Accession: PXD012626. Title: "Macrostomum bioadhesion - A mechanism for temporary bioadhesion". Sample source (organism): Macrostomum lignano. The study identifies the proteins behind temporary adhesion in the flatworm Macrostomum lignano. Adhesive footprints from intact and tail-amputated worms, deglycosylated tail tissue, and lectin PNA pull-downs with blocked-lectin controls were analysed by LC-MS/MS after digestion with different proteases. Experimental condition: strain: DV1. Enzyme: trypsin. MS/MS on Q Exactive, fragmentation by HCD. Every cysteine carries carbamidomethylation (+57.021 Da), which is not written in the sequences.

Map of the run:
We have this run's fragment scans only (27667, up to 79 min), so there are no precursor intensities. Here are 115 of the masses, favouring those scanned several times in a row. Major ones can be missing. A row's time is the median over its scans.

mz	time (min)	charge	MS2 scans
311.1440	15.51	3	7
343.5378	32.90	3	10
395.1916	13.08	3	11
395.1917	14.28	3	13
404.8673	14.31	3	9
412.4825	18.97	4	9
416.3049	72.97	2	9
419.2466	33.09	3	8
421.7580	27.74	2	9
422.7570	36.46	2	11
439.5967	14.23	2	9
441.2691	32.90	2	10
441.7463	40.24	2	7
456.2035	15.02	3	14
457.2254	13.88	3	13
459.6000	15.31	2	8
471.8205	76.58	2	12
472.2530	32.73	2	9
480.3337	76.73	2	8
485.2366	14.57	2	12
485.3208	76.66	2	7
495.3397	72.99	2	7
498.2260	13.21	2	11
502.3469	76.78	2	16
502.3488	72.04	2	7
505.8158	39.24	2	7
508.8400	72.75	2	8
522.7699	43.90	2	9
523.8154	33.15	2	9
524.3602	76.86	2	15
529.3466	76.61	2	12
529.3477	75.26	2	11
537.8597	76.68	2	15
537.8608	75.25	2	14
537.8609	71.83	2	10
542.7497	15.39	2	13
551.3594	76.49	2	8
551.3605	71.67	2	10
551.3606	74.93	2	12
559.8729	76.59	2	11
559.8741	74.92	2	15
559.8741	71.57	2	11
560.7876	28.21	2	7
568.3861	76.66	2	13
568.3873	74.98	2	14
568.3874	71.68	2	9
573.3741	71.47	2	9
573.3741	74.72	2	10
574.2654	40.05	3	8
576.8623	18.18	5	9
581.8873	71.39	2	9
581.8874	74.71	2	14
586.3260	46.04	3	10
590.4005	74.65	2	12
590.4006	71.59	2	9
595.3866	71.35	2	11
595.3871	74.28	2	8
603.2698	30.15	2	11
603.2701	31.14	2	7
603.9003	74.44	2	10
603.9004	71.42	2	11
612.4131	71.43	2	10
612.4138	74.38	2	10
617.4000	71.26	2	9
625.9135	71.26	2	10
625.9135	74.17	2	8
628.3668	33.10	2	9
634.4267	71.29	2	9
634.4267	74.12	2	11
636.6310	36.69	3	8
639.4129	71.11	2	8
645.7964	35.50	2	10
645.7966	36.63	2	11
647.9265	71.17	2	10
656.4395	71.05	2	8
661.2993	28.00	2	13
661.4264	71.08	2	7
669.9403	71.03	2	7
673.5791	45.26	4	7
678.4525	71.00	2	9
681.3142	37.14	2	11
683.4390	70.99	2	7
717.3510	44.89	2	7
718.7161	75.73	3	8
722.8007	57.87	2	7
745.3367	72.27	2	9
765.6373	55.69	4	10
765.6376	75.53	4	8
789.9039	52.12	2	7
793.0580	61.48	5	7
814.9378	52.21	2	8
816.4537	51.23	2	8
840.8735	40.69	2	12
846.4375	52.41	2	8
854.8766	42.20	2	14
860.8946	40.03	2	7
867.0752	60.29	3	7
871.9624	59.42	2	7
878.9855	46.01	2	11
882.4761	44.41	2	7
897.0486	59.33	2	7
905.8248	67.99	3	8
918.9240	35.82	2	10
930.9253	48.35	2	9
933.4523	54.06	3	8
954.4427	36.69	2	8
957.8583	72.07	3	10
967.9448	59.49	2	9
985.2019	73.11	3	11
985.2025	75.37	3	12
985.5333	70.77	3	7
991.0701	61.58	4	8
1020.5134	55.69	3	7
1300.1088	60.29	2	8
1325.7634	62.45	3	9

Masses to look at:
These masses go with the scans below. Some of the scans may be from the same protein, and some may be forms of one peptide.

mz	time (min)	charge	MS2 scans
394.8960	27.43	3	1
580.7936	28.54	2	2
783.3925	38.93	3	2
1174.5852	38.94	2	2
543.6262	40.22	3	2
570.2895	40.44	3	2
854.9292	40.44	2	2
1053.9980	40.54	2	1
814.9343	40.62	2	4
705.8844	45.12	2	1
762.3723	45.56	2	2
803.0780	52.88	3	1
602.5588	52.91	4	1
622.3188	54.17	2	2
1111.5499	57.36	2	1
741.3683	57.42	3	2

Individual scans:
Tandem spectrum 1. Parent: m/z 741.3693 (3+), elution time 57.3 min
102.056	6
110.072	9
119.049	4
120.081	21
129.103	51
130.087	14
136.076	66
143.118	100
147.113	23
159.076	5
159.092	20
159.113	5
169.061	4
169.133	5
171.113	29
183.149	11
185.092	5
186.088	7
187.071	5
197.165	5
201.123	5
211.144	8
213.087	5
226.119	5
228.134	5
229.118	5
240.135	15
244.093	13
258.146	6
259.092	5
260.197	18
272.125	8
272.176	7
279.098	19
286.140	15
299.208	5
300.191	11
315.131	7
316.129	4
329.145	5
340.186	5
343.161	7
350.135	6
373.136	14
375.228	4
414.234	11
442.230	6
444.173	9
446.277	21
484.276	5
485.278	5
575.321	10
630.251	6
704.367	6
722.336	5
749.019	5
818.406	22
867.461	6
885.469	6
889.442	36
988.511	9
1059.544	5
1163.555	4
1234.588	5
Matched peaks: y1 = 147.113, y2 = 260.197, y3 = 446.277, y4 = 575.321, y5 = 704.367, y6 = 818.406, y7 = 889.442, y8 = 988.511, y9 = 1059.544, b2 = 171.113, b3 = 286.140, b4 = 343.161, b5 = 442.230, b9 = 885.469, b11 = 1163.555, b12 = 1234.588, y1-H2O = 129.103, y1-NH3 = 130.087, b9-H2O = 867.461, a2 = 143.118, a3 = 258.146, a5 = 414.234, internal DA-CO = 159.076, internal AN = 186.088, internal DA = 187.071, internal LD-CO = 201.123, internal LD = 229.118, internal NE = 244.093, internal EE = 259.092, internal DGV = 272.125, internal YD = 279.098, internal ANE = 315.131, internal EW = 316.129, internal YDA = 350.135, internal NEE = 373.136, internal ANEE = 444.173, immonium E = 102.056, immonium Y = 136.076, immonium W = 159.092
Putative peptide: GLDGVEKSVYDAVANEEWLK
Reliability: firm, 99%

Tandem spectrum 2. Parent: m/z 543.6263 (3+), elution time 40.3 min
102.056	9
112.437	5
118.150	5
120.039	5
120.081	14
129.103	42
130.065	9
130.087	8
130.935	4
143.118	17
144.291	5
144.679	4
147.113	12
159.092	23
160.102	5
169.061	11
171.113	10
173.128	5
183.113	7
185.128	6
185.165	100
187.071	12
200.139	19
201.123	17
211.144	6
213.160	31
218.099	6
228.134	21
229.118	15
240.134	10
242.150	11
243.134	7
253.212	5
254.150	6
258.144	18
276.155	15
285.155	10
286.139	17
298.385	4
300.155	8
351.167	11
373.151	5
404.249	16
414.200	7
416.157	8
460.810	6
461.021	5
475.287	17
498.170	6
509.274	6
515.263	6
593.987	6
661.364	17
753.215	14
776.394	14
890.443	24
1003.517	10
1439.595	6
Matched peaks: y1 = 147.113, y2 = 276.155, y3 = 404.249, y4 = 475.287, y5 = 661.364, y6 = 776.394, y7 = 890.443, y8 = 1003.517, b2 = 213.160, y1-H2O = 129.103, y1-NH3 = 130.087, y2-H2O = 258.144, a2 = 185.165, internal GL-CO = 143.118, internal EG-H2O = 169.061, internal GL = 171.113, internal EG = 187.071, internal AK = 200.139, internal VE-CO = 201.123, internal LN = 228.134, internal VE = 229.118, internal GLN = 285.155, internal VEG = 286.139, internal EGL = 300.155, internal DWA = 373.151, internal EGLN = 414.200, internal NDW = 416.157, internal WAKE = 515.263, immonium E = 102.056, immonium W = 159.092
Putative peptide: IVEGLNLNDWAKEK
Reliability: firm, 99%

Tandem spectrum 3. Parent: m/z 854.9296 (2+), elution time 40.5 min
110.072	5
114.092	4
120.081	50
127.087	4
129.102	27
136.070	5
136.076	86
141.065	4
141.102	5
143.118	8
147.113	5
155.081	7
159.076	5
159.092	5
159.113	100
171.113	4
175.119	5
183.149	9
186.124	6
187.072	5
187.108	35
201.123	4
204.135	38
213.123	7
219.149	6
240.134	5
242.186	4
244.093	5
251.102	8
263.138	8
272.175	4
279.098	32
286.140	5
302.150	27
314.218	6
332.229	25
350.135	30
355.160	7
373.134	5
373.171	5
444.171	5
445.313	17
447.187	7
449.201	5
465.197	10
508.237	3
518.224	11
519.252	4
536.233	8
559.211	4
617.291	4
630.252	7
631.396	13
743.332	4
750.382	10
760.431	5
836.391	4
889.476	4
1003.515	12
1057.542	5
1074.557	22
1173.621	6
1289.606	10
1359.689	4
Matched peaks: y1 = 147.113, y2 = 204.135, y3 = 332.229, y4 = 445.313, y5 = 631.396, y6 = 760.431, y7 = 889.476, y8 = 1003.515, y9 = 1074.557, y10 = 1173.621, y12 = 1359.689, b2 = 187.108, b4 = 465.197, b5 = 536.233, y1-H2O = 129.102, y2-H2O = 186.124, y3-H2O = 314.218, y9-NH3 = 1057.542, b4-H2O = 447.187, b5-H2O = 518.224, b6-H2O = 617.291, a2 = 159.113, a5 = 508.237, internal AV-CO = 143.118, internal DA-CO = 159.076, internal AV = 171.113, internal DA = 187.072, internal LK = 242.186, internal NE = 244.093, internal YD-CO = 251.102, internal VY = 263.138, internal YD = 279.098, internal DAV = 286.140, internal YDA = 350.135, internal NEE = 373.134, internal ANEE = 444.171, internal VYDA = 449.201, internal NEEW = 559.211, immonium Y = 136.076, immonium W = 159.092
Putative peptide: SVYDAVANEEWLKGK
Reliability: firm, 99%

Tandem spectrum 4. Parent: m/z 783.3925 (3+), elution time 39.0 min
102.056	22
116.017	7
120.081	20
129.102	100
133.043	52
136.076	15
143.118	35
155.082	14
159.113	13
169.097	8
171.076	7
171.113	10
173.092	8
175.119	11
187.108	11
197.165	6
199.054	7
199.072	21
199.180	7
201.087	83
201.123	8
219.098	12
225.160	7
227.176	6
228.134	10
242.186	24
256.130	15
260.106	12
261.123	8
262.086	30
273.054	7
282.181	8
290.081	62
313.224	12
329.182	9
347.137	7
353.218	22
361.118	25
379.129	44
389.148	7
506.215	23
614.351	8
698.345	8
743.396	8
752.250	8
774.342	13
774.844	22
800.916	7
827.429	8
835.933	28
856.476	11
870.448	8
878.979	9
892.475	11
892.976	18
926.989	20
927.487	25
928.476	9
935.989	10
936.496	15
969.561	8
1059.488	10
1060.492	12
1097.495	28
Matched peaks: y2 = 219.098, y3 = 379.129, b2 = 242.186, b3 = 313.224, b6 = 614.351, b7 = 743.396, b8 = 856.476, b9 = 969.561, b15++ = 835.933, b16++ = 892.475, b17++ = 935.989, y2-H2O = 201.087, y3-H2O = 361.118, b2-NH3 = 225.160, b17-H2O++ = 926.989, b17-NH3++ = 927.487, internal SVC = 347.137, internal VCE = 389.148, immonium E = 102.056, immonium C(cam) = 133.043, b16++ isotope = 892.976, b17++ isotope = 936.496
Putative peptide: LKATEAELIEERDTALSVCEA
Reliability: firm, 99%

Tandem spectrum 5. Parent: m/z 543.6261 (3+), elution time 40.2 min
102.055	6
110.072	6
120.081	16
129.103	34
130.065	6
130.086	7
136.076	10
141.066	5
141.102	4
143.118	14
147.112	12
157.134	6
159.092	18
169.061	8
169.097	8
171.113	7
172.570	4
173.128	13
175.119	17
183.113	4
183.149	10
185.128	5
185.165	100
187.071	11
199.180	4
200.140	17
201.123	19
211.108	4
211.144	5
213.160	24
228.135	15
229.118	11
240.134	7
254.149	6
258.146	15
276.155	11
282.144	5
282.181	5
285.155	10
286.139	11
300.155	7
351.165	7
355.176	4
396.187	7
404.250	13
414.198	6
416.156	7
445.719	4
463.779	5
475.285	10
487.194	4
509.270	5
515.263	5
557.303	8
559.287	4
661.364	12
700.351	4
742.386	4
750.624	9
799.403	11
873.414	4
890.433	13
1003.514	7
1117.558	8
The same precursor as scan 2 and at about the same time. Recurring here: that scan's b2, y1, y2, y3, y4, y5, y7 and y8.
Matched peaks: y1 = 147.112, y2 = 276.155, y3 = 404.250, y4 = 475.285, y5 = 661.364, y7 = 890.433, y7++ = 445.719, y8 = 1003.514, y9 = 1117.558, y9++ = 559.287, b2 = 213.160, y1-H2O = 129.103, y1-NH3 = 130.086, y2-H2O = 258.146, y7-NH3 = 873.414, y12-NH3++ = 700.351, a2 = 185.165, internal EGL-H2O = 282.144, internal GLN = 285.155, internal VEG = 286.139, internal EGL = 300.155, internal EGLN = 414.198, internal NDW = 416.156, internal NDWA = 487.194, internal WAKE = 515.263, immonium E = 102.055, immonium W = 159.092
Putative peptide: IVEGLNLNDWAKEK
Reliability: firm, 99%

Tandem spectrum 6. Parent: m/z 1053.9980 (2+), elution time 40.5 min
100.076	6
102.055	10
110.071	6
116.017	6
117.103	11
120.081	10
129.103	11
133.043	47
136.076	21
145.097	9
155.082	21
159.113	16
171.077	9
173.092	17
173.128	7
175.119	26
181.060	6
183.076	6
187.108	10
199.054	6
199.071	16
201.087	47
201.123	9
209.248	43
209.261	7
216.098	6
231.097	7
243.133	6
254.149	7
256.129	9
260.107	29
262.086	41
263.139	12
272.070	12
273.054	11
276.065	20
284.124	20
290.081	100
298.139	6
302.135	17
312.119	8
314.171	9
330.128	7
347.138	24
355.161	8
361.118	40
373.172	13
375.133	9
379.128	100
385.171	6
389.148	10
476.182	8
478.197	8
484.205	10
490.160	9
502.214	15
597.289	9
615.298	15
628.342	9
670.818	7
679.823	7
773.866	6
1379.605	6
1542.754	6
Relative to scan 4, the neutral mass is about 241.17 Da lighter. Recurring here: scan 4's y3. Moved by the same mass: scan 4's b6 to 373.172 (b4 here), b7 to 502.214 (b5 here), b8 to 615.298 (b6 here).
Matched peaks: y3 = 379.128, y4 = 478.197, y12 = 1379.605, b2 = 173.092, b3 = 302.135, b4 = 373.172, b5 = 502.214, b6 = 615.298, b12++ = 679.823, b14 = 1542.754, y2-H2O = 201.087, y3-H2O = 361.118, b2-H2O = 155.082, b3-H2O = 284.124, b4-H2O = 355.161, b5-H2O = 484.205, b6-H2O = 597.289, b12-H2O++ = 670.818, a2 = 145.097, internal EAE-H2O = 312.119, internal AEL = 314.171, internal EAE = 330.128, internal SVC = 347.138, internal VCE = 389.148, internal SVCE = 476.182, immonium E = 102.055, immonium C(cam) = 133.043
Putative peptide: ATEAELIEERDTALSVCEA
Reliability: firm, 99%

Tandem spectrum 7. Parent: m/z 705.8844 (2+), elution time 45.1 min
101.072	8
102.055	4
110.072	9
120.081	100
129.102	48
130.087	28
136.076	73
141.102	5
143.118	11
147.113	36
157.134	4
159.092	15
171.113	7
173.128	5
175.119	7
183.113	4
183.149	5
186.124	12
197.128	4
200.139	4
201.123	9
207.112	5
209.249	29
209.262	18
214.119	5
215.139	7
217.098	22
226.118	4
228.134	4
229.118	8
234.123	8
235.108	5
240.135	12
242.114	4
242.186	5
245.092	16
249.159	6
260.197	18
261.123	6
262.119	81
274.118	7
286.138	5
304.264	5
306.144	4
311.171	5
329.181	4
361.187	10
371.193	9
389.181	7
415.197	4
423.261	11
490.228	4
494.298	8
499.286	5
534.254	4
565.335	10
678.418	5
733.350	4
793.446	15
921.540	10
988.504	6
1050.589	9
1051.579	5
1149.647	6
Matched peaks: y1 = 147.113, y2 = 260.197, y3 = 423.261, y4 = 494.298, y5 = 565.335, y6 = 678.418, y7 = 793.446, y8 = 921.540, y9 = 1050.589, y10 = 1149.647, b2 = 262.119, b3 = 361.187, b4 = 490.228, b6 = 733.350, b9 = 988.504, y1-H2O = 129.102, y1-NH3 = 130.087, y2-H2O = 242.186, b2-NH3 = 245.092, a2 = 234.123, internal NV-CO = 186.124, internal VE-CO = 201.123, internal AY-CO = 207.112, internal NV = 214.119, internal VE = 229.118, internal AY = 235.108, internal AAY = 306.144, internal DIAA = 371.193, immonium E = 102.055, immonium F = 120.081, immonium Y = 136.076
Putative peptide: FNVEKDIAAYIK
Reliability: firm, 99%

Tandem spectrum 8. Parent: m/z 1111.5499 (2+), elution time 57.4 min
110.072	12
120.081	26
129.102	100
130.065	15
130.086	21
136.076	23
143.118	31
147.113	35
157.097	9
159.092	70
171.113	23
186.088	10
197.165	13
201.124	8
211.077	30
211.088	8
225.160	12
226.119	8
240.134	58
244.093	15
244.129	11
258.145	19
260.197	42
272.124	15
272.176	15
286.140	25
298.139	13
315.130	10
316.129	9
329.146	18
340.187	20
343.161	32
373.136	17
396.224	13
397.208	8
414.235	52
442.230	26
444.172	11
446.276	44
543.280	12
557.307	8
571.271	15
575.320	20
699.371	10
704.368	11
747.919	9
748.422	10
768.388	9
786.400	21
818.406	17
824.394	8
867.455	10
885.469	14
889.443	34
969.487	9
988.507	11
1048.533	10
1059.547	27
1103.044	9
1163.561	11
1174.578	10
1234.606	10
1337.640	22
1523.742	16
The same neutral mass as scan 1, in a different charge state and at about the same time. The peaks in common include that scan's y2, y3, y4, y5, y6, y7, y8 and y9.
Matched peaks: y1 = 147.113, y2 = 260.197, y3 = 446.276, y4 = 575.320, y5 = 704.368, y6 = 818.406, y7 = 889.443, y8 = 988.507, y9 = 1059.547, y10 = 1174.578, y11 = 1337.640, y13 = 1523.742, b2 = 171.113, b3 = 286.140, b4 = 343.161, b5 = 442.230, b6 = 571.271, b7 = 699.371, b8 = 786.400, b9 = 885.469, b10 = 1048.533, b11 = 1163.561, b12 = 1234.606, b16++ = 824.394, y1-H2O = 129.102, y1-NH3 = 130.086, y4-H2O = 557.307, b8-H2O = 768.388, b9-H2O = 867.455, a2 = 143.118, a3 = 258.145, a5 = 414.235, a6 = 543.280, precursor-NH3++ = 1103.044, internal GV = 157.097, internal AN = 186.088, internal NE = 244.093, internal DGV = 272.124, internal ANE = 315.130, internal EW = 316.129, internal NEE = 373.136, internal ANEE = 444.172, immonium Y = 136.076, immonium W = 159.092
Putative peptide: GLDGVEKSVYDAVANEEWLK
Reliability: firm, 99%

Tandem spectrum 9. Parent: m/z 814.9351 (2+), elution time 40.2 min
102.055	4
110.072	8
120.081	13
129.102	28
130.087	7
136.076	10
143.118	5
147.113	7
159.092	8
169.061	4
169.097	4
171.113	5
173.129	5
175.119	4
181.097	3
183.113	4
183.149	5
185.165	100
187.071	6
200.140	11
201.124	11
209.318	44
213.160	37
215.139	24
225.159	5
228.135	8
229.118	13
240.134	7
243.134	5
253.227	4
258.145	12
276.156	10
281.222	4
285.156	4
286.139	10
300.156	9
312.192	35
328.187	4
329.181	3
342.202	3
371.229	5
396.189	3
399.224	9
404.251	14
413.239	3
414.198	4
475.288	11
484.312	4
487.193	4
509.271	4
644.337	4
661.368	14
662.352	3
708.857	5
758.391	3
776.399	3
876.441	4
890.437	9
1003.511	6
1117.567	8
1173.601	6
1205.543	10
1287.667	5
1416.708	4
The same neutral mass as scan 5, at another charge and at about the same time. Shared peaks include scan 5's y1, y2, y3, y4, y5, y7, y8 and y9.
Matched peaks: y1 = 147.113, y2 = 276.156, y3 = 404.251, y4 = 475.288, y5 = 661.368, y6 = 776.399, y7 = 890.437, y8 = 1003.511, y9 = 1117.567, y11 = 1287.667, y11++ = 644.337, y12 = 1416.708, y12++ = 708.857, y13++ = 758.391, b2 = 213.160, b3 = 342.202, b4 = 399.224, y1-H2O = 129.102, y1-NH3 = 130.087, y2-H2O = 258.145, a2 = 185.165, a4 = 371.229, internal GL-CO = 143.118, internal EG-H2O = 169.061, internal GL = 171.113, internal EG = 187.071, internal AK = 200.140, internal VE-CO = 201.124, internal LN = 228.135, internal VE = 229.118, internal GLN = 285.156, internal VEG = 286.139, internal EGL = 300.156, internal AKE = 329.181, internal EGLN = 414.198, internal NDWA = 487.193, immonium E = 102.055, immonium W = 159.092
Putative peptide: IVEGLNLNDWAKEK
Reliability: firm, 99%

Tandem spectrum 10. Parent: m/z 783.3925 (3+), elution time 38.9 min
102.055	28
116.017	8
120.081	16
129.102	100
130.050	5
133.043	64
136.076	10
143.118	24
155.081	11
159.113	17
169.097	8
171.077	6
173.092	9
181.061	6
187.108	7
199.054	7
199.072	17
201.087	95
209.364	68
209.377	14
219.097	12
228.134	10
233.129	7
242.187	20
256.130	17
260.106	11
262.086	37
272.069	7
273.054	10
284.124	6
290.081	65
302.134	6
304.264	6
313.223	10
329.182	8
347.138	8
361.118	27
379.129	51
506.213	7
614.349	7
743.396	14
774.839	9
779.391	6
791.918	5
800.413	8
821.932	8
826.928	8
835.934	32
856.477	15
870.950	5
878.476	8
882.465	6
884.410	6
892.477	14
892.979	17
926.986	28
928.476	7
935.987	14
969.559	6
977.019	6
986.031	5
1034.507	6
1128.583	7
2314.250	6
The same precursor as scan 4 and at about the same time. The peaks in common include that scan's b7, b8, b9, b15++, b16++, b17++, y2 and y3.
Matched peaks: y2 = 219.097, y3 = 379.129, b2 = 242.187, b3 = 313.223, b6 = 614.349, b7 = 743.396, b8 = 856.477, b9 = 969.559, b14++ = 800.413, b15++ = 835.934, b16++ = 892.477, b17++ = 935.987, y2-H2O = 201.087, y3-H2O = 361.118, b15-H2O++ = 826.928, b17-H2O++ = 926.986, b18-NH3++ = 977.019, internal ATE-H2O = 284.124, internal ATE = 302.134, internal SVC = 347.138, immonium E = 102.055, immonium C(cam) = 133.043, b16++ isotope = 892.979
Putative peptide: LKATEAELIEERDTALSVCEA
Reliability: firm, 99%

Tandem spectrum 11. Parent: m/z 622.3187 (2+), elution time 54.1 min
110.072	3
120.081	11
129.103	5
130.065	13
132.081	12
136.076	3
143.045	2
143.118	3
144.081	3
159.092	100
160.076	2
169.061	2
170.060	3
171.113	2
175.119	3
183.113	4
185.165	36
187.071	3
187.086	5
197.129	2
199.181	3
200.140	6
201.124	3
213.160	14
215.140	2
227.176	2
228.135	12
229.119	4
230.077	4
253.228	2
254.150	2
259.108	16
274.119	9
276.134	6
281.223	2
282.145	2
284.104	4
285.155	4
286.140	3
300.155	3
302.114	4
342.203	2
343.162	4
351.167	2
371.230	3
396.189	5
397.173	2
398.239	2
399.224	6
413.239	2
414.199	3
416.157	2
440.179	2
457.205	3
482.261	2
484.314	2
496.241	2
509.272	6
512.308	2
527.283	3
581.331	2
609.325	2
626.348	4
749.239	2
Relative to scan 9, this peptide measures about 385.23 Da lighter. The peaks in common include that scan's b2, b3 and b4. Moved by the same mass: that scan's y5 to 276.134 (y2 here).
Matched peaks: y2 = 276.134, b2 = 213.160, b3 = 342.203, b4 = 399.224, b5 = 512.308, b6 = 626.348, b6-NH3 = 609.325, a2 = 185.165, a4 = 371.230, a5 = 484.314, internal GL-CO = 143.118, internal EG-H2O = 169.061, internal GL = 171.113, internal EG = 187.071, internal LN-CO = 200.140, internal VE-CO = 201.124, internal LN = 228.135, internal VE = 229.119, internal ND = 230.077, internal DW-CO = 274.119, internal EGL-H2O = 282.145, internal GLN = 285.155, internal VEG = 286.140, internal EGL = 300.155, internal DW = 302.114, internal LND = 343.162, internal GLNL = 398.239, internal EGLN = 414.199, internal NDW = 416.157, internal NLND = 457.205, immonium W = 159.092
Putative peptide: IVEGLNLNDWA
Reliability: fair, 75%
Lower-ranked matches: something unlisted - speculative, 25%

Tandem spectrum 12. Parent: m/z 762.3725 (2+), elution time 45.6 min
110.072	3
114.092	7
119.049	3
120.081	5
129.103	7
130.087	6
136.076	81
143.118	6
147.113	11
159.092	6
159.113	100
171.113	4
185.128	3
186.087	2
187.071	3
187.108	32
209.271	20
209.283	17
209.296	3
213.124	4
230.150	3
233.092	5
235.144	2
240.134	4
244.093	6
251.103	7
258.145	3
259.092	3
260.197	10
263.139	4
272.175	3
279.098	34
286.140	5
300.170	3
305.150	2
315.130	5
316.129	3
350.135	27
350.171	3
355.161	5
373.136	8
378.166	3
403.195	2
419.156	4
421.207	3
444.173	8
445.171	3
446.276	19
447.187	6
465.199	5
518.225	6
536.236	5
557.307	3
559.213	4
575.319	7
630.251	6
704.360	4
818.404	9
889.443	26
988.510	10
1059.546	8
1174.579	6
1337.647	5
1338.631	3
Compared with scan 3, the neutral mass is about 185.11 Da lighter. The peaks in common include that scan's b2, b4, b5 and y1. Moved by the same mass: scan 3's y4 to 260.197 (y2 here), y5 to 446.276 (y3 here), y6 to 575.319 (y4 here), y7 to 704.360 (y5 here), y8 to 818.404 (y6 here).
Matched peaks: y1 = 147.113, y2 = 260.197, y3 = 446.276, y4 = 575.319, y5 = 704.360, y6 = 818.404, y7 = 889.443, y8 = 988.510, y9 = 1059.546, y10 = 1174.579, y11 = 1337.647, b2 = 187.108, b3 = 350.171, b4 = 465.199, b5 = 536.236, y1-H2O = 129.103, y1-NH3 = 130.087, y4-H2O = 557.307, b4-H2O = 447.187, b5-H2O = 518.225, a2 = 159.113, internal AV-CO = 143.118, internal AV = 171.113, internal AN = 186.087, internal DA = 187.071, internal VY-CO = 235.144, internal NE = 244.093, internal YD-CO = 251.103, internal EE = 259.092, internal VY = 263.139, internal WL-CO = 272.175, internal YD = 279.098, internal DAV = 286.140, internal WL = 300.170, internal ANE = 315.130, internal EW = 316.129, internal YDA = 350.135, internal NEE = 373.136, internal VYD = 378.166, internal ANEE = 444.173, internal EEW = 445.171, internal NEEW = 559.213, immonium Y = 136.076, immonium W = 159.092
Putative peptide: SVYDAVANEEWLK
Reliability: firm, 99%

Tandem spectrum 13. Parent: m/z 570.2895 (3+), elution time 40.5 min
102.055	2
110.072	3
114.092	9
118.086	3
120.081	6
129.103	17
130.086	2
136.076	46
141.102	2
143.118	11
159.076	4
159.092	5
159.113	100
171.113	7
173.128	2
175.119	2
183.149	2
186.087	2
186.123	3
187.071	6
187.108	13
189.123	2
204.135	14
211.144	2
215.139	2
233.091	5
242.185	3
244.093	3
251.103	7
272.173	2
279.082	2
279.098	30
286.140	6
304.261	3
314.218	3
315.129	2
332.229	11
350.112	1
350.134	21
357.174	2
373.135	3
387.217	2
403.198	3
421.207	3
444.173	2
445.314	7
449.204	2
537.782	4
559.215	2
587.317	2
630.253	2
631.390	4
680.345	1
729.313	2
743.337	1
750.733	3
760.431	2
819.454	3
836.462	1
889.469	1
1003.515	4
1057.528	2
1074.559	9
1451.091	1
The same neutral mass as scan 3, in a different charge state and at about the same time. Recurring here: that scan's y2, y3, y4, y5, y6, y7, y8 and y9.
Matched peaks: y2 = 204.135, y3 = 332.229, y4 = 445.314, y5 = 631.390, y6 = 760.431, y7 = 889.469, y8 = 1003.515, y9 = 1074.559, y9++ = 537.782, y10++ = 587.317, y12++ = 680.345, b2 = 187.108, y1-H2O = 129.103, y1-NH3 = 130.086, y2-H2O = 186.123, y3-H2O = 314.218, y9-NH3 = 1057.528, a2 = 159.113, internal AV-CO = 143.118, internal DA-CO = 159.076, internal AV = 171.113, internal AN = 186.087, internal DA = 187.071, internal LK = 242.185, internal NE = 244.093, internal YD-CO = 251.103, internal YD = 279.098, internal DAV = 286.140, internal ANE = 315.129, internal YDA = 350.134, internal DAVA = 357.174, internal NEE = 373.135, internal ANEE = 444.173, internal VYDA = 449.204, internal NEEW = 559.215, immonium E = 102.055, immonium Y = 136.076, immonium W = 159.092
Putative peptide: SVYDAVANEEWLKGK
Reliability: firm, 98%

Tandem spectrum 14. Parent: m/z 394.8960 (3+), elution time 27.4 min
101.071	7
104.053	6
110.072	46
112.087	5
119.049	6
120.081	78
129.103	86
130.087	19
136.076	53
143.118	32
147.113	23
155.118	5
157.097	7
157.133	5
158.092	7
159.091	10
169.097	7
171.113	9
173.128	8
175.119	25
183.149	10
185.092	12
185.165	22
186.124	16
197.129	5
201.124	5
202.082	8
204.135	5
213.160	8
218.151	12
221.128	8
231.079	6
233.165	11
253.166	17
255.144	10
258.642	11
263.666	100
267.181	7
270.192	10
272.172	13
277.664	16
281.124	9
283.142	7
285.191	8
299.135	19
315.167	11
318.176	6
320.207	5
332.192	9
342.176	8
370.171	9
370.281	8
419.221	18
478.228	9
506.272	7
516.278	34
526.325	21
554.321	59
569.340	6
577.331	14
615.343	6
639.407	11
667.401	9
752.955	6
Matched peaks: y1 = 147.113, y2 = 218.151, y3 = 332.192, y4 = 419.221, y5 = 516.278, y5++ = 258.642, b2 = 270.192, b4 = 554.321, b4++ = 277.664, b5 = 667.401, y1-H2O = 129.103, y1-NH3 = 130.087, y2-NH3 = 201.124, y3-NH3 = 315.167, b2-NH3 = 253.166, a4 = 526.325, a5 = 639.407, internal PSN-H2O = 281.124, internal PSN = 299.135, internal PSNA = 370.171, immonium H = 110.072, immonium R-NH3 = 112.087, immonium F = 120.081
Putative peptide: LRFHLPSNAK
Reliability: firm, 99%

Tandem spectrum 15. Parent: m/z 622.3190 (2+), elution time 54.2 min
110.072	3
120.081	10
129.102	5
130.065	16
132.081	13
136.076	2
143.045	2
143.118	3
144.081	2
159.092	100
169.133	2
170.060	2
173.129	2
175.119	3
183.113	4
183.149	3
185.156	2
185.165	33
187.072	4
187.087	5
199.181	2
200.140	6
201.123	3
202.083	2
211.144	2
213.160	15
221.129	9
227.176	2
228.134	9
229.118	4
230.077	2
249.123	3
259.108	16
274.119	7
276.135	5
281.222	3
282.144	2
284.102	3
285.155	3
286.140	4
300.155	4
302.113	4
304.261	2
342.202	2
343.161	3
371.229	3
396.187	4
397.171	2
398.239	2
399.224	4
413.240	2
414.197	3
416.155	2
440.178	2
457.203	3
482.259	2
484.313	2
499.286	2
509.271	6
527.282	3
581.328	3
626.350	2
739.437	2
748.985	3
Relative to scan 9, the neutral mass is about 385.23 Da lighter. Shared peaks include scan 9's b2, b3 and b4. Moved by the same mass: scan 9's y5 to 276.135 (y2 here).
Matched peaks: y2 = 276.135, b2 = 213.160, b3 = 342.202, b4 = 399.224, b6 = 626.350, b7 = 739.437, a2 = 185.165, a4 = 371.229, internal EG = 187.072, internal LN-CO = 200.140, internal VE-CO = 201.123, internal ND-CO = 202.083, internal LN = 228.134, internal VE = 229.118, internal ND = 230.077, internal DW-CO = 274.119, internal EGL-H2O = 282.144, internal GLN = 285.155, internal VEG = 286.140, internal EGL = 300.155, internal DW = 302.113, internal LND = 343.161, internal GLNL = 398.239, internal EGLN = 414.197, internal NDW = 416.155, internal NLND = 457.203, immonium W = 159.092
Putative peptide: IVEGLNLNDWA
Reliability: fair, 75%
Lower-ranked matches: something unlisted - speculative, 25%

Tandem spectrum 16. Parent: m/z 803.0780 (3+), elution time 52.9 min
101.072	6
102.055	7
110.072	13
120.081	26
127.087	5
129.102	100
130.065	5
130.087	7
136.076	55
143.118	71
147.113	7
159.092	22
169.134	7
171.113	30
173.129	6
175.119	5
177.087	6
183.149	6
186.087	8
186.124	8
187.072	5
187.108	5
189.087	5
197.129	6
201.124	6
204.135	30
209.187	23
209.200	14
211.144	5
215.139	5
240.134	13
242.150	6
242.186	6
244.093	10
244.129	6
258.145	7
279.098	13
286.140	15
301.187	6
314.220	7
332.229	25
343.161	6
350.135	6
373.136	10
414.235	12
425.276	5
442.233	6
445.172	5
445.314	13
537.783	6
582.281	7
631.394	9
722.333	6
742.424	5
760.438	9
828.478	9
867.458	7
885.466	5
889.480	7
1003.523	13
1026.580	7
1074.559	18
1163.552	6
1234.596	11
Against scan 1, this peptide measures about 185.13 Da heavier. Recurring here: scan 1's b2, b3, b4, b5, b9, b11, b12 and y1. Moved by the same mass: that scan's y2 to 445.314 (y4 here), y3 to 631.394 (y5 here), y4 to 760.438 (y6 here), y5 to 889.480 (y7 here), y6 to 1003.523 (y8 here).
Matched peaks: y1 = 147.113, y2 = 204.135, y3 = 332.229, y4 = 445.314, y5 = 631.394, y6 = 760.438, y7 = 889.480, y8 = 1003.523, y9 = 1074.559, y9++ = 537.783, b2 = 171.113, b3 = 286.140, b4 = 343.161, b5 = 442.233, b9 = 885.466, b11 = 1163.552, b11++ = 582.281, b12 = 1234.596, y1-H2O = 129.102, y1-NH3 = 130.087, y2-H2O = 186.124, y2-NH3 = 187.108, y3-H2O = 314.220, y6-H2O = 742.424, b9-H2O = 867.458, a2 = 143.118, a3 = 258.145, a5 = 414.235, internal AN = 186.087, internal DA = 187.072, internal AVA = 242.150, internal LK = 242.186, internal NE = 244.093, internal YD = 279.098, internal YDA = 350.135, internal NEE = 373.136, internal EEW = 445.172, immonium E = 102.055, immonium Y = 136.076, immonium W = 159.092
Putative peptide: GLDGVEKSVYDAVANEEWLKGK
Reliability: firm, 99%

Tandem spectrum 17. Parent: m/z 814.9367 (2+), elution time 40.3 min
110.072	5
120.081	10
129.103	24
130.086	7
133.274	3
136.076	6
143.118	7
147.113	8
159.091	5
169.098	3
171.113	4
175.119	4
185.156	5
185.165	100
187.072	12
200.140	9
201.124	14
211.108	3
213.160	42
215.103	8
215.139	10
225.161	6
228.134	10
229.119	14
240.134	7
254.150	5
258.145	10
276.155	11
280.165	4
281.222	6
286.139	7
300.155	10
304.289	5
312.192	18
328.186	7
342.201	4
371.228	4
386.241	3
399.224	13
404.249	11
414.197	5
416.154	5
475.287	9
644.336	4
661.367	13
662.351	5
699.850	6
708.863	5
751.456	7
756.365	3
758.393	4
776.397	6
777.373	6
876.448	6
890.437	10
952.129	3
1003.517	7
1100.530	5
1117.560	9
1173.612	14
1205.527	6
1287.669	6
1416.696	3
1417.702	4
Same neutral mass as scan 2, in a different charge state and at about the same time. Shared peaks include that scan's y1, y2, y3, y4, y5, y6, y7 and y8.
Matched peaks: y1 = 147.113, y2 = 276.155, y3 = 404.249, y4 = 475.287, y5 = 661.367, y6 = 776.397, y7 = 890.437, y8 = 1003.517, y9 = 1117.560, y11 = 1287.669, y11++ = 644.336, y12 = 1416.696, y12++ = 708.863, y13++ = 758.393, b2 = 213.160, b3 = 342.201, b4 = 399.224, y1-H2O = 129.103, y1-NH3 = 130.086, y2-H2O = 258.145, y3-H2O = 386.241, y9-NH3 = 1100.530, y12-H2O++ = 699.850, a2 = 185.165, a4 = 371.228, internal GL-CO = 143.118, internal GL = 171.113, internal EG = 187.072, internal AK = 200.140, internal VE-CO = 201.124, internal VE-H2O = 211.108, internal LN = 228.134, internal VE = 229.119, internal VEG = 286.139, internal EGL = 300.155, internal EGLN = 414.197, internal NDW = 416.154, immonium W = 159.091, y12 isotope = 1417.702
Putative peptide: IVEGLNLNDWAKEK
Reliability: firm, 99%

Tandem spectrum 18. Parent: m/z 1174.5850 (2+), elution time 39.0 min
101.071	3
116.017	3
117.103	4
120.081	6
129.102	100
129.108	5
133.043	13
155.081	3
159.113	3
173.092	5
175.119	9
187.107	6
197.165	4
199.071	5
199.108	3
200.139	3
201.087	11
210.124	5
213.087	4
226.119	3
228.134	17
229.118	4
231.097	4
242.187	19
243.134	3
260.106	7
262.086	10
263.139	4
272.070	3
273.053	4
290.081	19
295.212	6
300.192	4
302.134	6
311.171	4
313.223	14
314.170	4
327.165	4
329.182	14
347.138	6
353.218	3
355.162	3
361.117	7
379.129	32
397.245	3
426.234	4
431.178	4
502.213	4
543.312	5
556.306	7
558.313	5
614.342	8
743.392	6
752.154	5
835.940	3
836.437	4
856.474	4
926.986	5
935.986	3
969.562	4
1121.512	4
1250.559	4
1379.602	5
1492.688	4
Same neutral mass as scan 4, at another charge and at about the same time. Shared peaks include scan 4's b3, b6, b7, b8, b9, b15++, b17++ and y3.
Matched peaks: y3 = 379.129, y10 = 1121.512, y11 = 1250.559, y12 = 1379.602, y13 = 1492.688, b2 = 242.187, b3 = 313.223, b5 = 543.312, b6 = 614.342, b7 = 743.392, b8 = 856.474, b9 = 969.562, b15++ = 835.940, b17++ = 935.986, y2-H2O = 201.087, y3-H2O = 361.117, b3-H2O = 295.212, b4-NH3 = 397.245, b17-H2O++ = 926.986, internal LSV = 300.192, internal ATE = 302.134, internal AEL = 314.170, internal SVC = 347.138, internal TEAE = 431.178, immonium C(cam) = 133.043, b15++ isotope = 836.437
Putative peptide: LKATEAELIEERDTALSVCEA
Reliability: firm, 99%

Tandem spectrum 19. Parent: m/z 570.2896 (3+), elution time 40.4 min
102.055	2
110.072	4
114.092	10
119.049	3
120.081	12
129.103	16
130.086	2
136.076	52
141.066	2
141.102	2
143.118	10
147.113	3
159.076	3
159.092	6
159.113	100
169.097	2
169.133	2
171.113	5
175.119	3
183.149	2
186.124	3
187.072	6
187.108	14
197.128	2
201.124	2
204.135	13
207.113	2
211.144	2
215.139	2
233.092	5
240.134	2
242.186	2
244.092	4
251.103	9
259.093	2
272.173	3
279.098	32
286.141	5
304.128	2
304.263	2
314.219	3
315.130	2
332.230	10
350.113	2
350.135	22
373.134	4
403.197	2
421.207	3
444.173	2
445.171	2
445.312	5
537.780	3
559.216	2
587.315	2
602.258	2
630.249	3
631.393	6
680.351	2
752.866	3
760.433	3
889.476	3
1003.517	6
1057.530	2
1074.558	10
The same precursor as scan 13 and at about the same time. The peaks in common include that scan's y5, y6, y7, y8, y9, y9++, y10++ and y12++.
Matched peaks: y1 = 147.113, y2 = 204.135, y3 = 332.230, y4 = 445.312, y5 = 631.393, y6 = 760.433, y7 = 889.476, y8 = 1003.517, y9 = 1074.558, y9++ = 537.780, y10++ = 587.315, y12++ = 680.351, b2 = 187.108, y1-H2O = 129.103, y1-NH3 = 130.086, y2-H2O = 186.124, y3-H2O = 314.219, y9-NH3 = 1057.530, y13-H2O++ = 752.866, b2-H2O = 169.097, a2 = 159.113, internal AV-CO = 143.118, internal DA-CO = 159.076, internal AV = 171.113, internal DA = 187.072, internal LK = 242.186, internal NE = 244.092, internal YD-CO = 251.103, internal EE = 259.093, internal YD = 279.098, internal DAV = 286.141, internal ANE = 315.130, internal YDA = 350.135, internal NEE = 373.134, internal ANEE = 444.173, internal EEW = 445.171, internal NEEW = 559.216, immonium E = 102.055, immonium Y = 136.076, immonium W = 159.092
Putative peptide: SVYDAVANEEWLKGK
Reliability: firm, 98%

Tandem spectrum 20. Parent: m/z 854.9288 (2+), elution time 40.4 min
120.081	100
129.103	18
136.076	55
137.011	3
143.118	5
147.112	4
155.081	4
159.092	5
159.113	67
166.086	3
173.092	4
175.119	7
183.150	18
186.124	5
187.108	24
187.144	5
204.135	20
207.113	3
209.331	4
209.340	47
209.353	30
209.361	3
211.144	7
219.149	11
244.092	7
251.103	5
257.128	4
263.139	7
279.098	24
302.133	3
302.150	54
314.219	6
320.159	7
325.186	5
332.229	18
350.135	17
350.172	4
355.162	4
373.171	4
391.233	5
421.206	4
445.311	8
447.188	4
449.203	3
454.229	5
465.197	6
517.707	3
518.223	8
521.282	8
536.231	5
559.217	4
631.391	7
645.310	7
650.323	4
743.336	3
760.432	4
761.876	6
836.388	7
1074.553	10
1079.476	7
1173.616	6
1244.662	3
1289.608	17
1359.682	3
The same precursor as scan 3 and at about the same time. Shared peaks include scan 3's y2, y3, y4, y5, y6, y9, y10 and y12.
Matched peaks: y1 = 147.112, y2 = 204.135, y3 = 332.229, y4 = 445.311, y5 = 631.391, y6 = 760.432, y9 = 1074.553, y10 = 1173.616, y11 = 1244.662, y12 = 1359.682, y13++ = 761.876, b2 = 187.108, b3 = 350.172, b4 = 465.197, b5 = 536.231, y1-H2O = 129.103, y2-H2O = 186.124, y3-H2O = 314.219, b4-H2O = 447.188, b5-H2O = 518.223, a2 = 159.113, internal YDA = 350.135, internal VYDA = 449.203, immonium Y = 136.076, immonium W = 159.092
Putative peptide: SVYDAVANEEWLKGK
Reliability: firm, 99%

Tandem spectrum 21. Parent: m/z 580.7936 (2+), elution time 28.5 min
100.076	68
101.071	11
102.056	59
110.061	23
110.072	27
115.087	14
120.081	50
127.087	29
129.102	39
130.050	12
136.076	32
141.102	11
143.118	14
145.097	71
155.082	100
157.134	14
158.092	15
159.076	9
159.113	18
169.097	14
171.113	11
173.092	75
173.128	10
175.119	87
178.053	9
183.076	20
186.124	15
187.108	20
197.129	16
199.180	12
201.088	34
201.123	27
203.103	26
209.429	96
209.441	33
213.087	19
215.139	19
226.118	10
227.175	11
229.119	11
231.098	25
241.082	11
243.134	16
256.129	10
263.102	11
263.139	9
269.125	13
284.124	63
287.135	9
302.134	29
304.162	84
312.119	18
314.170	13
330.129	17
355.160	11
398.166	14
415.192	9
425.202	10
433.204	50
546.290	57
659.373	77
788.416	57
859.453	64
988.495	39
Compared with scan 6, the neutral mass is about 946.41 Da lighter. Recurring here: that scan's b2 and b3. Shifted by that mass: scan 6's y12 to 433.204 (y3 here).
Matched peaks: y1 = 175.119, y2 = 304.162, y3 = 433.204, y4 = 546.290, y5 = 659.373, y6 = 788.416, y7 = 859.453, y8 = 988.495, b2 = 173.092, b3 = 302.134, y1-NH3 = 158.092, y2-NH3 = 287.135, y3-H2O = 415.192, b2-H2O = 155.082, b3-H2O = 284.124, b4-H2O = 355.160, a2 = 145.097, internal EA-H2O = 183.076, internal LI-CO = 199.180, internal EA = 201.088, internal TE-CO = 203.103, internal TE-H2O = 213.087, internal EL-CO = 215.139, internal LI = 227.175, internal TE = 231.098, internal EL = 243.134, internal EAE-H2O = 312.119, internal AEL = 314.170, internal EAE = 330.129, immonium E = 102.056
Putative peptide: ATEAELIEER
Reliability: firm, 99%

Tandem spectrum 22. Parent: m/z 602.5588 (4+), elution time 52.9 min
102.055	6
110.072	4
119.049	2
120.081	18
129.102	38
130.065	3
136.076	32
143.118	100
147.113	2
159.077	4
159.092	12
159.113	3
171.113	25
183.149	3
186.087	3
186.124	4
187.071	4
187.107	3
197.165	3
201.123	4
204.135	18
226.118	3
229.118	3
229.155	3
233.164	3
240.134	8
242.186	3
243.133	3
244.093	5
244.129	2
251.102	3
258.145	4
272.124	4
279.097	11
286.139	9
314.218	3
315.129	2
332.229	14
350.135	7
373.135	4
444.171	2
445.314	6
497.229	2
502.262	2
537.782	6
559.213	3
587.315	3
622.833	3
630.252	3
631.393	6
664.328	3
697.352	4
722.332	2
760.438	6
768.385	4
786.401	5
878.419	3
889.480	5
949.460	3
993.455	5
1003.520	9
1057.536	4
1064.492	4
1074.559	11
Same neutral mass as scan 16, at another charge and at about the same time. Recurring here: scan 16's y3, y4, y5, y6, y7, y8, y9 and y9++.
Matched peaks: y1 = 147.113, y2 = 204.135, y3 = 332.229, y4 = 445.314, y5 = 631.393, y6 = 760.438, y7 = 889.480, y8 = 1003.520, y8++ = 502.262, y9 = 1074.559, y9++ = 537.782, y10++ = 587.315, y11++ = 622.833, b2 = 171.113, b3 = 286.139, b8 = 786.401, y1-H2O = 129.102, y2-H2O = 186.124, y2-NH3 = 187.107, y3-H2O = 314.218, y9-NH3 = 1057.536, b8-H2O = 768.385, a2 = 143.118, a3 = 258.145, internal DA-CO = 159.077, internal AN = 186.087, internal DA = 187.071, internal LD-CO = 201.123, internal LD = 229.118, internal LK = 242.186, internal NE = 244.093, internal YD-CO = 251.102, internal DGV = 272.124, internal YD = 279.097, internal ANE = 315.129, internal YDA = 350.135, internal NEE = 373.135, internal ANEE = 444.171, internal NEEW = 559.213, immonium E = 102.055, immonium Y = 136.076, immonium W = 159.092
Putative peptide: GLDGVEKSVYDAVANEEWLKGK
Reliability: firm, 99%

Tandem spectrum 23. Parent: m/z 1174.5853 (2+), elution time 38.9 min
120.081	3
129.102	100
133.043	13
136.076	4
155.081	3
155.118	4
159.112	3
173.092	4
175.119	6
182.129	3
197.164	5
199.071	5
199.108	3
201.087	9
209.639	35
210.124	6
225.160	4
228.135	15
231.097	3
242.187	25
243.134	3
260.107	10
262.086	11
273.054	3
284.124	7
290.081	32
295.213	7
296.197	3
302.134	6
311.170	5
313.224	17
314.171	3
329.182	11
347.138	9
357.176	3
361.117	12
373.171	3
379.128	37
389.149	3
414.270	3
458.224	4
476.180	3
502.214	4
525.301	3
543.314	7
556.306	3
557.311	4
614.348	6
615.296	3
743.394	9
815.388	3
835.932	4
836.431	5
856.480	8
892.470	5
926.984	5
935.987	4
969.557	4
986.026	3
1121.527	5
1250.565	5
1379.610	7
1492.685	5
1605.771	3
The same neutral mass as scan 4, in a different charge state and at about the same time. Shared peaks include scan 4's b6, b7, b8, b9, b15++, b16++, b17++ and y3.
Matched peaks: y3 = 379.128, y10 = 1121.527, y11 = 1250.565, y12 = 1379.610, y13 = 1492.685, y14 = 1605.771, b2 = 242.187, b3 = 313.224, b4 = 414.270, b5 = 543.314, b6 = 614.348, b7 = 743.394, b8 = 856.480, b9 = 969.557, b15++ = 835.932, b16++ = 892.470, b17++ = 935.987, y2-H2O = 201.087, y3-H2O = 361.117, b2-NH3 = 225.160, b3-H2O = 295.213, b3-NH3 = 296.197, b5-H2O = 525.301, b17-H2O++ = 926.984, internal ATE-H2O = 284.124, internal ATE = 302.134, internal AEL = 314.171, internal SVC = 347.138, internal ATEA = 373.171, internal VCE = 389.149, internal SVCE = 476.180, immonium C(cam) = 133.043, b15++ isotope = 836.431
Putative peptide: LKATEAELIEERDTALSVCEA
Reliability: firm, 99%

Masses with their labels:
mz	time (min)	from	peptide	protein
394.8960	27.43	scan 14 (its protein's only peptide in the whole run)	LRFHLPSNAK	GOLD domain-containing protein (A0A1I8IK50) (rests on one peptide)
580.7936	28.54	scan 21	ATEAELIEER	Malate dehydrogenase (A0A1I8HCV7)
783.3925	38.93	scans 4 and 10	LKATEAELIEERDTALSVCEA	Malate dehydrogenase (A0A1I8HCV7)
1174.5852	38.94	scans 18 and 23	LKATEAELIEERDTALSVCEA	Malate dehydrogenase (A0A1I8HCV7)
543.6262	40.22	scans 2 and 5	IVEGLNLNDWAKEK	Malate dehydrogenase (A0A1I8HCV7)
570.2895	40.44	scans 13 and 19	SVYDAVANEEWLKGK	Malate dehydrogenase (A0A1I8HCV7)
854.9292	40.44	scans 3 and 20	SVYDAVANEEWLKGK	Malate dehydrogenase (A0A1I8HCV7)
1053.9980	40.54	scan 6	ATEAELIEERDTALSVCEA	Malate dehydrogenase (A0A1I8HCV7)
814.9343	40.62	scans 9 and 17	IVEGLNLNDWAKEK	Malate dehydrogenase (A0A1I8HCV7)
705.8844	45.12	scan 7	FNVEKDIAAYIK	Dynein light chain (A0A267H8W3)
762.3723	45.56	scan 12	SVYDAVANEEWLK	Malate dehydrogenase (A0A1I8HCV7)
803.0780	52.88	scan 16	GLDGVEKSVYDAVANEEWLKGK	Malate dehydrogenase (A0A1I8HCV7)
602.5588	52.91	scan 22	GLDGVEKSVYDAVANEEWLKGK	Malate dehydrogenase (A0A1I8HCV7)
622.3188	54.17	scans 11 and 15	IVEGLNLNDWA (uncertain)	Malate dehydrogenase (A0A1I8HCV7), if the peptide is right
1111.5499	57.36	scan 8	GLDGVEKSVYDAVANEEWLK	Malate dehydrogenase (A0A1I8HCV7)
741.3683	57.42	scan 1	GLDGVEKSVYDAVANEEWLK	Malate dehydrogenase (A0A1I8HCV7)

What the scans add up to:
- Scans 1, 2, 3, 4, 5, 6, 8, 9, 10, 12, 13, 16, 17, 18, 19, 20, 21, 22 and 23: 8 peptides of Malate dehydrogenase (A0A1I8HCV7). These scans cover residues 199-220 and 297-331 of its 331 residues. Scans 11 and 15 may belong here too.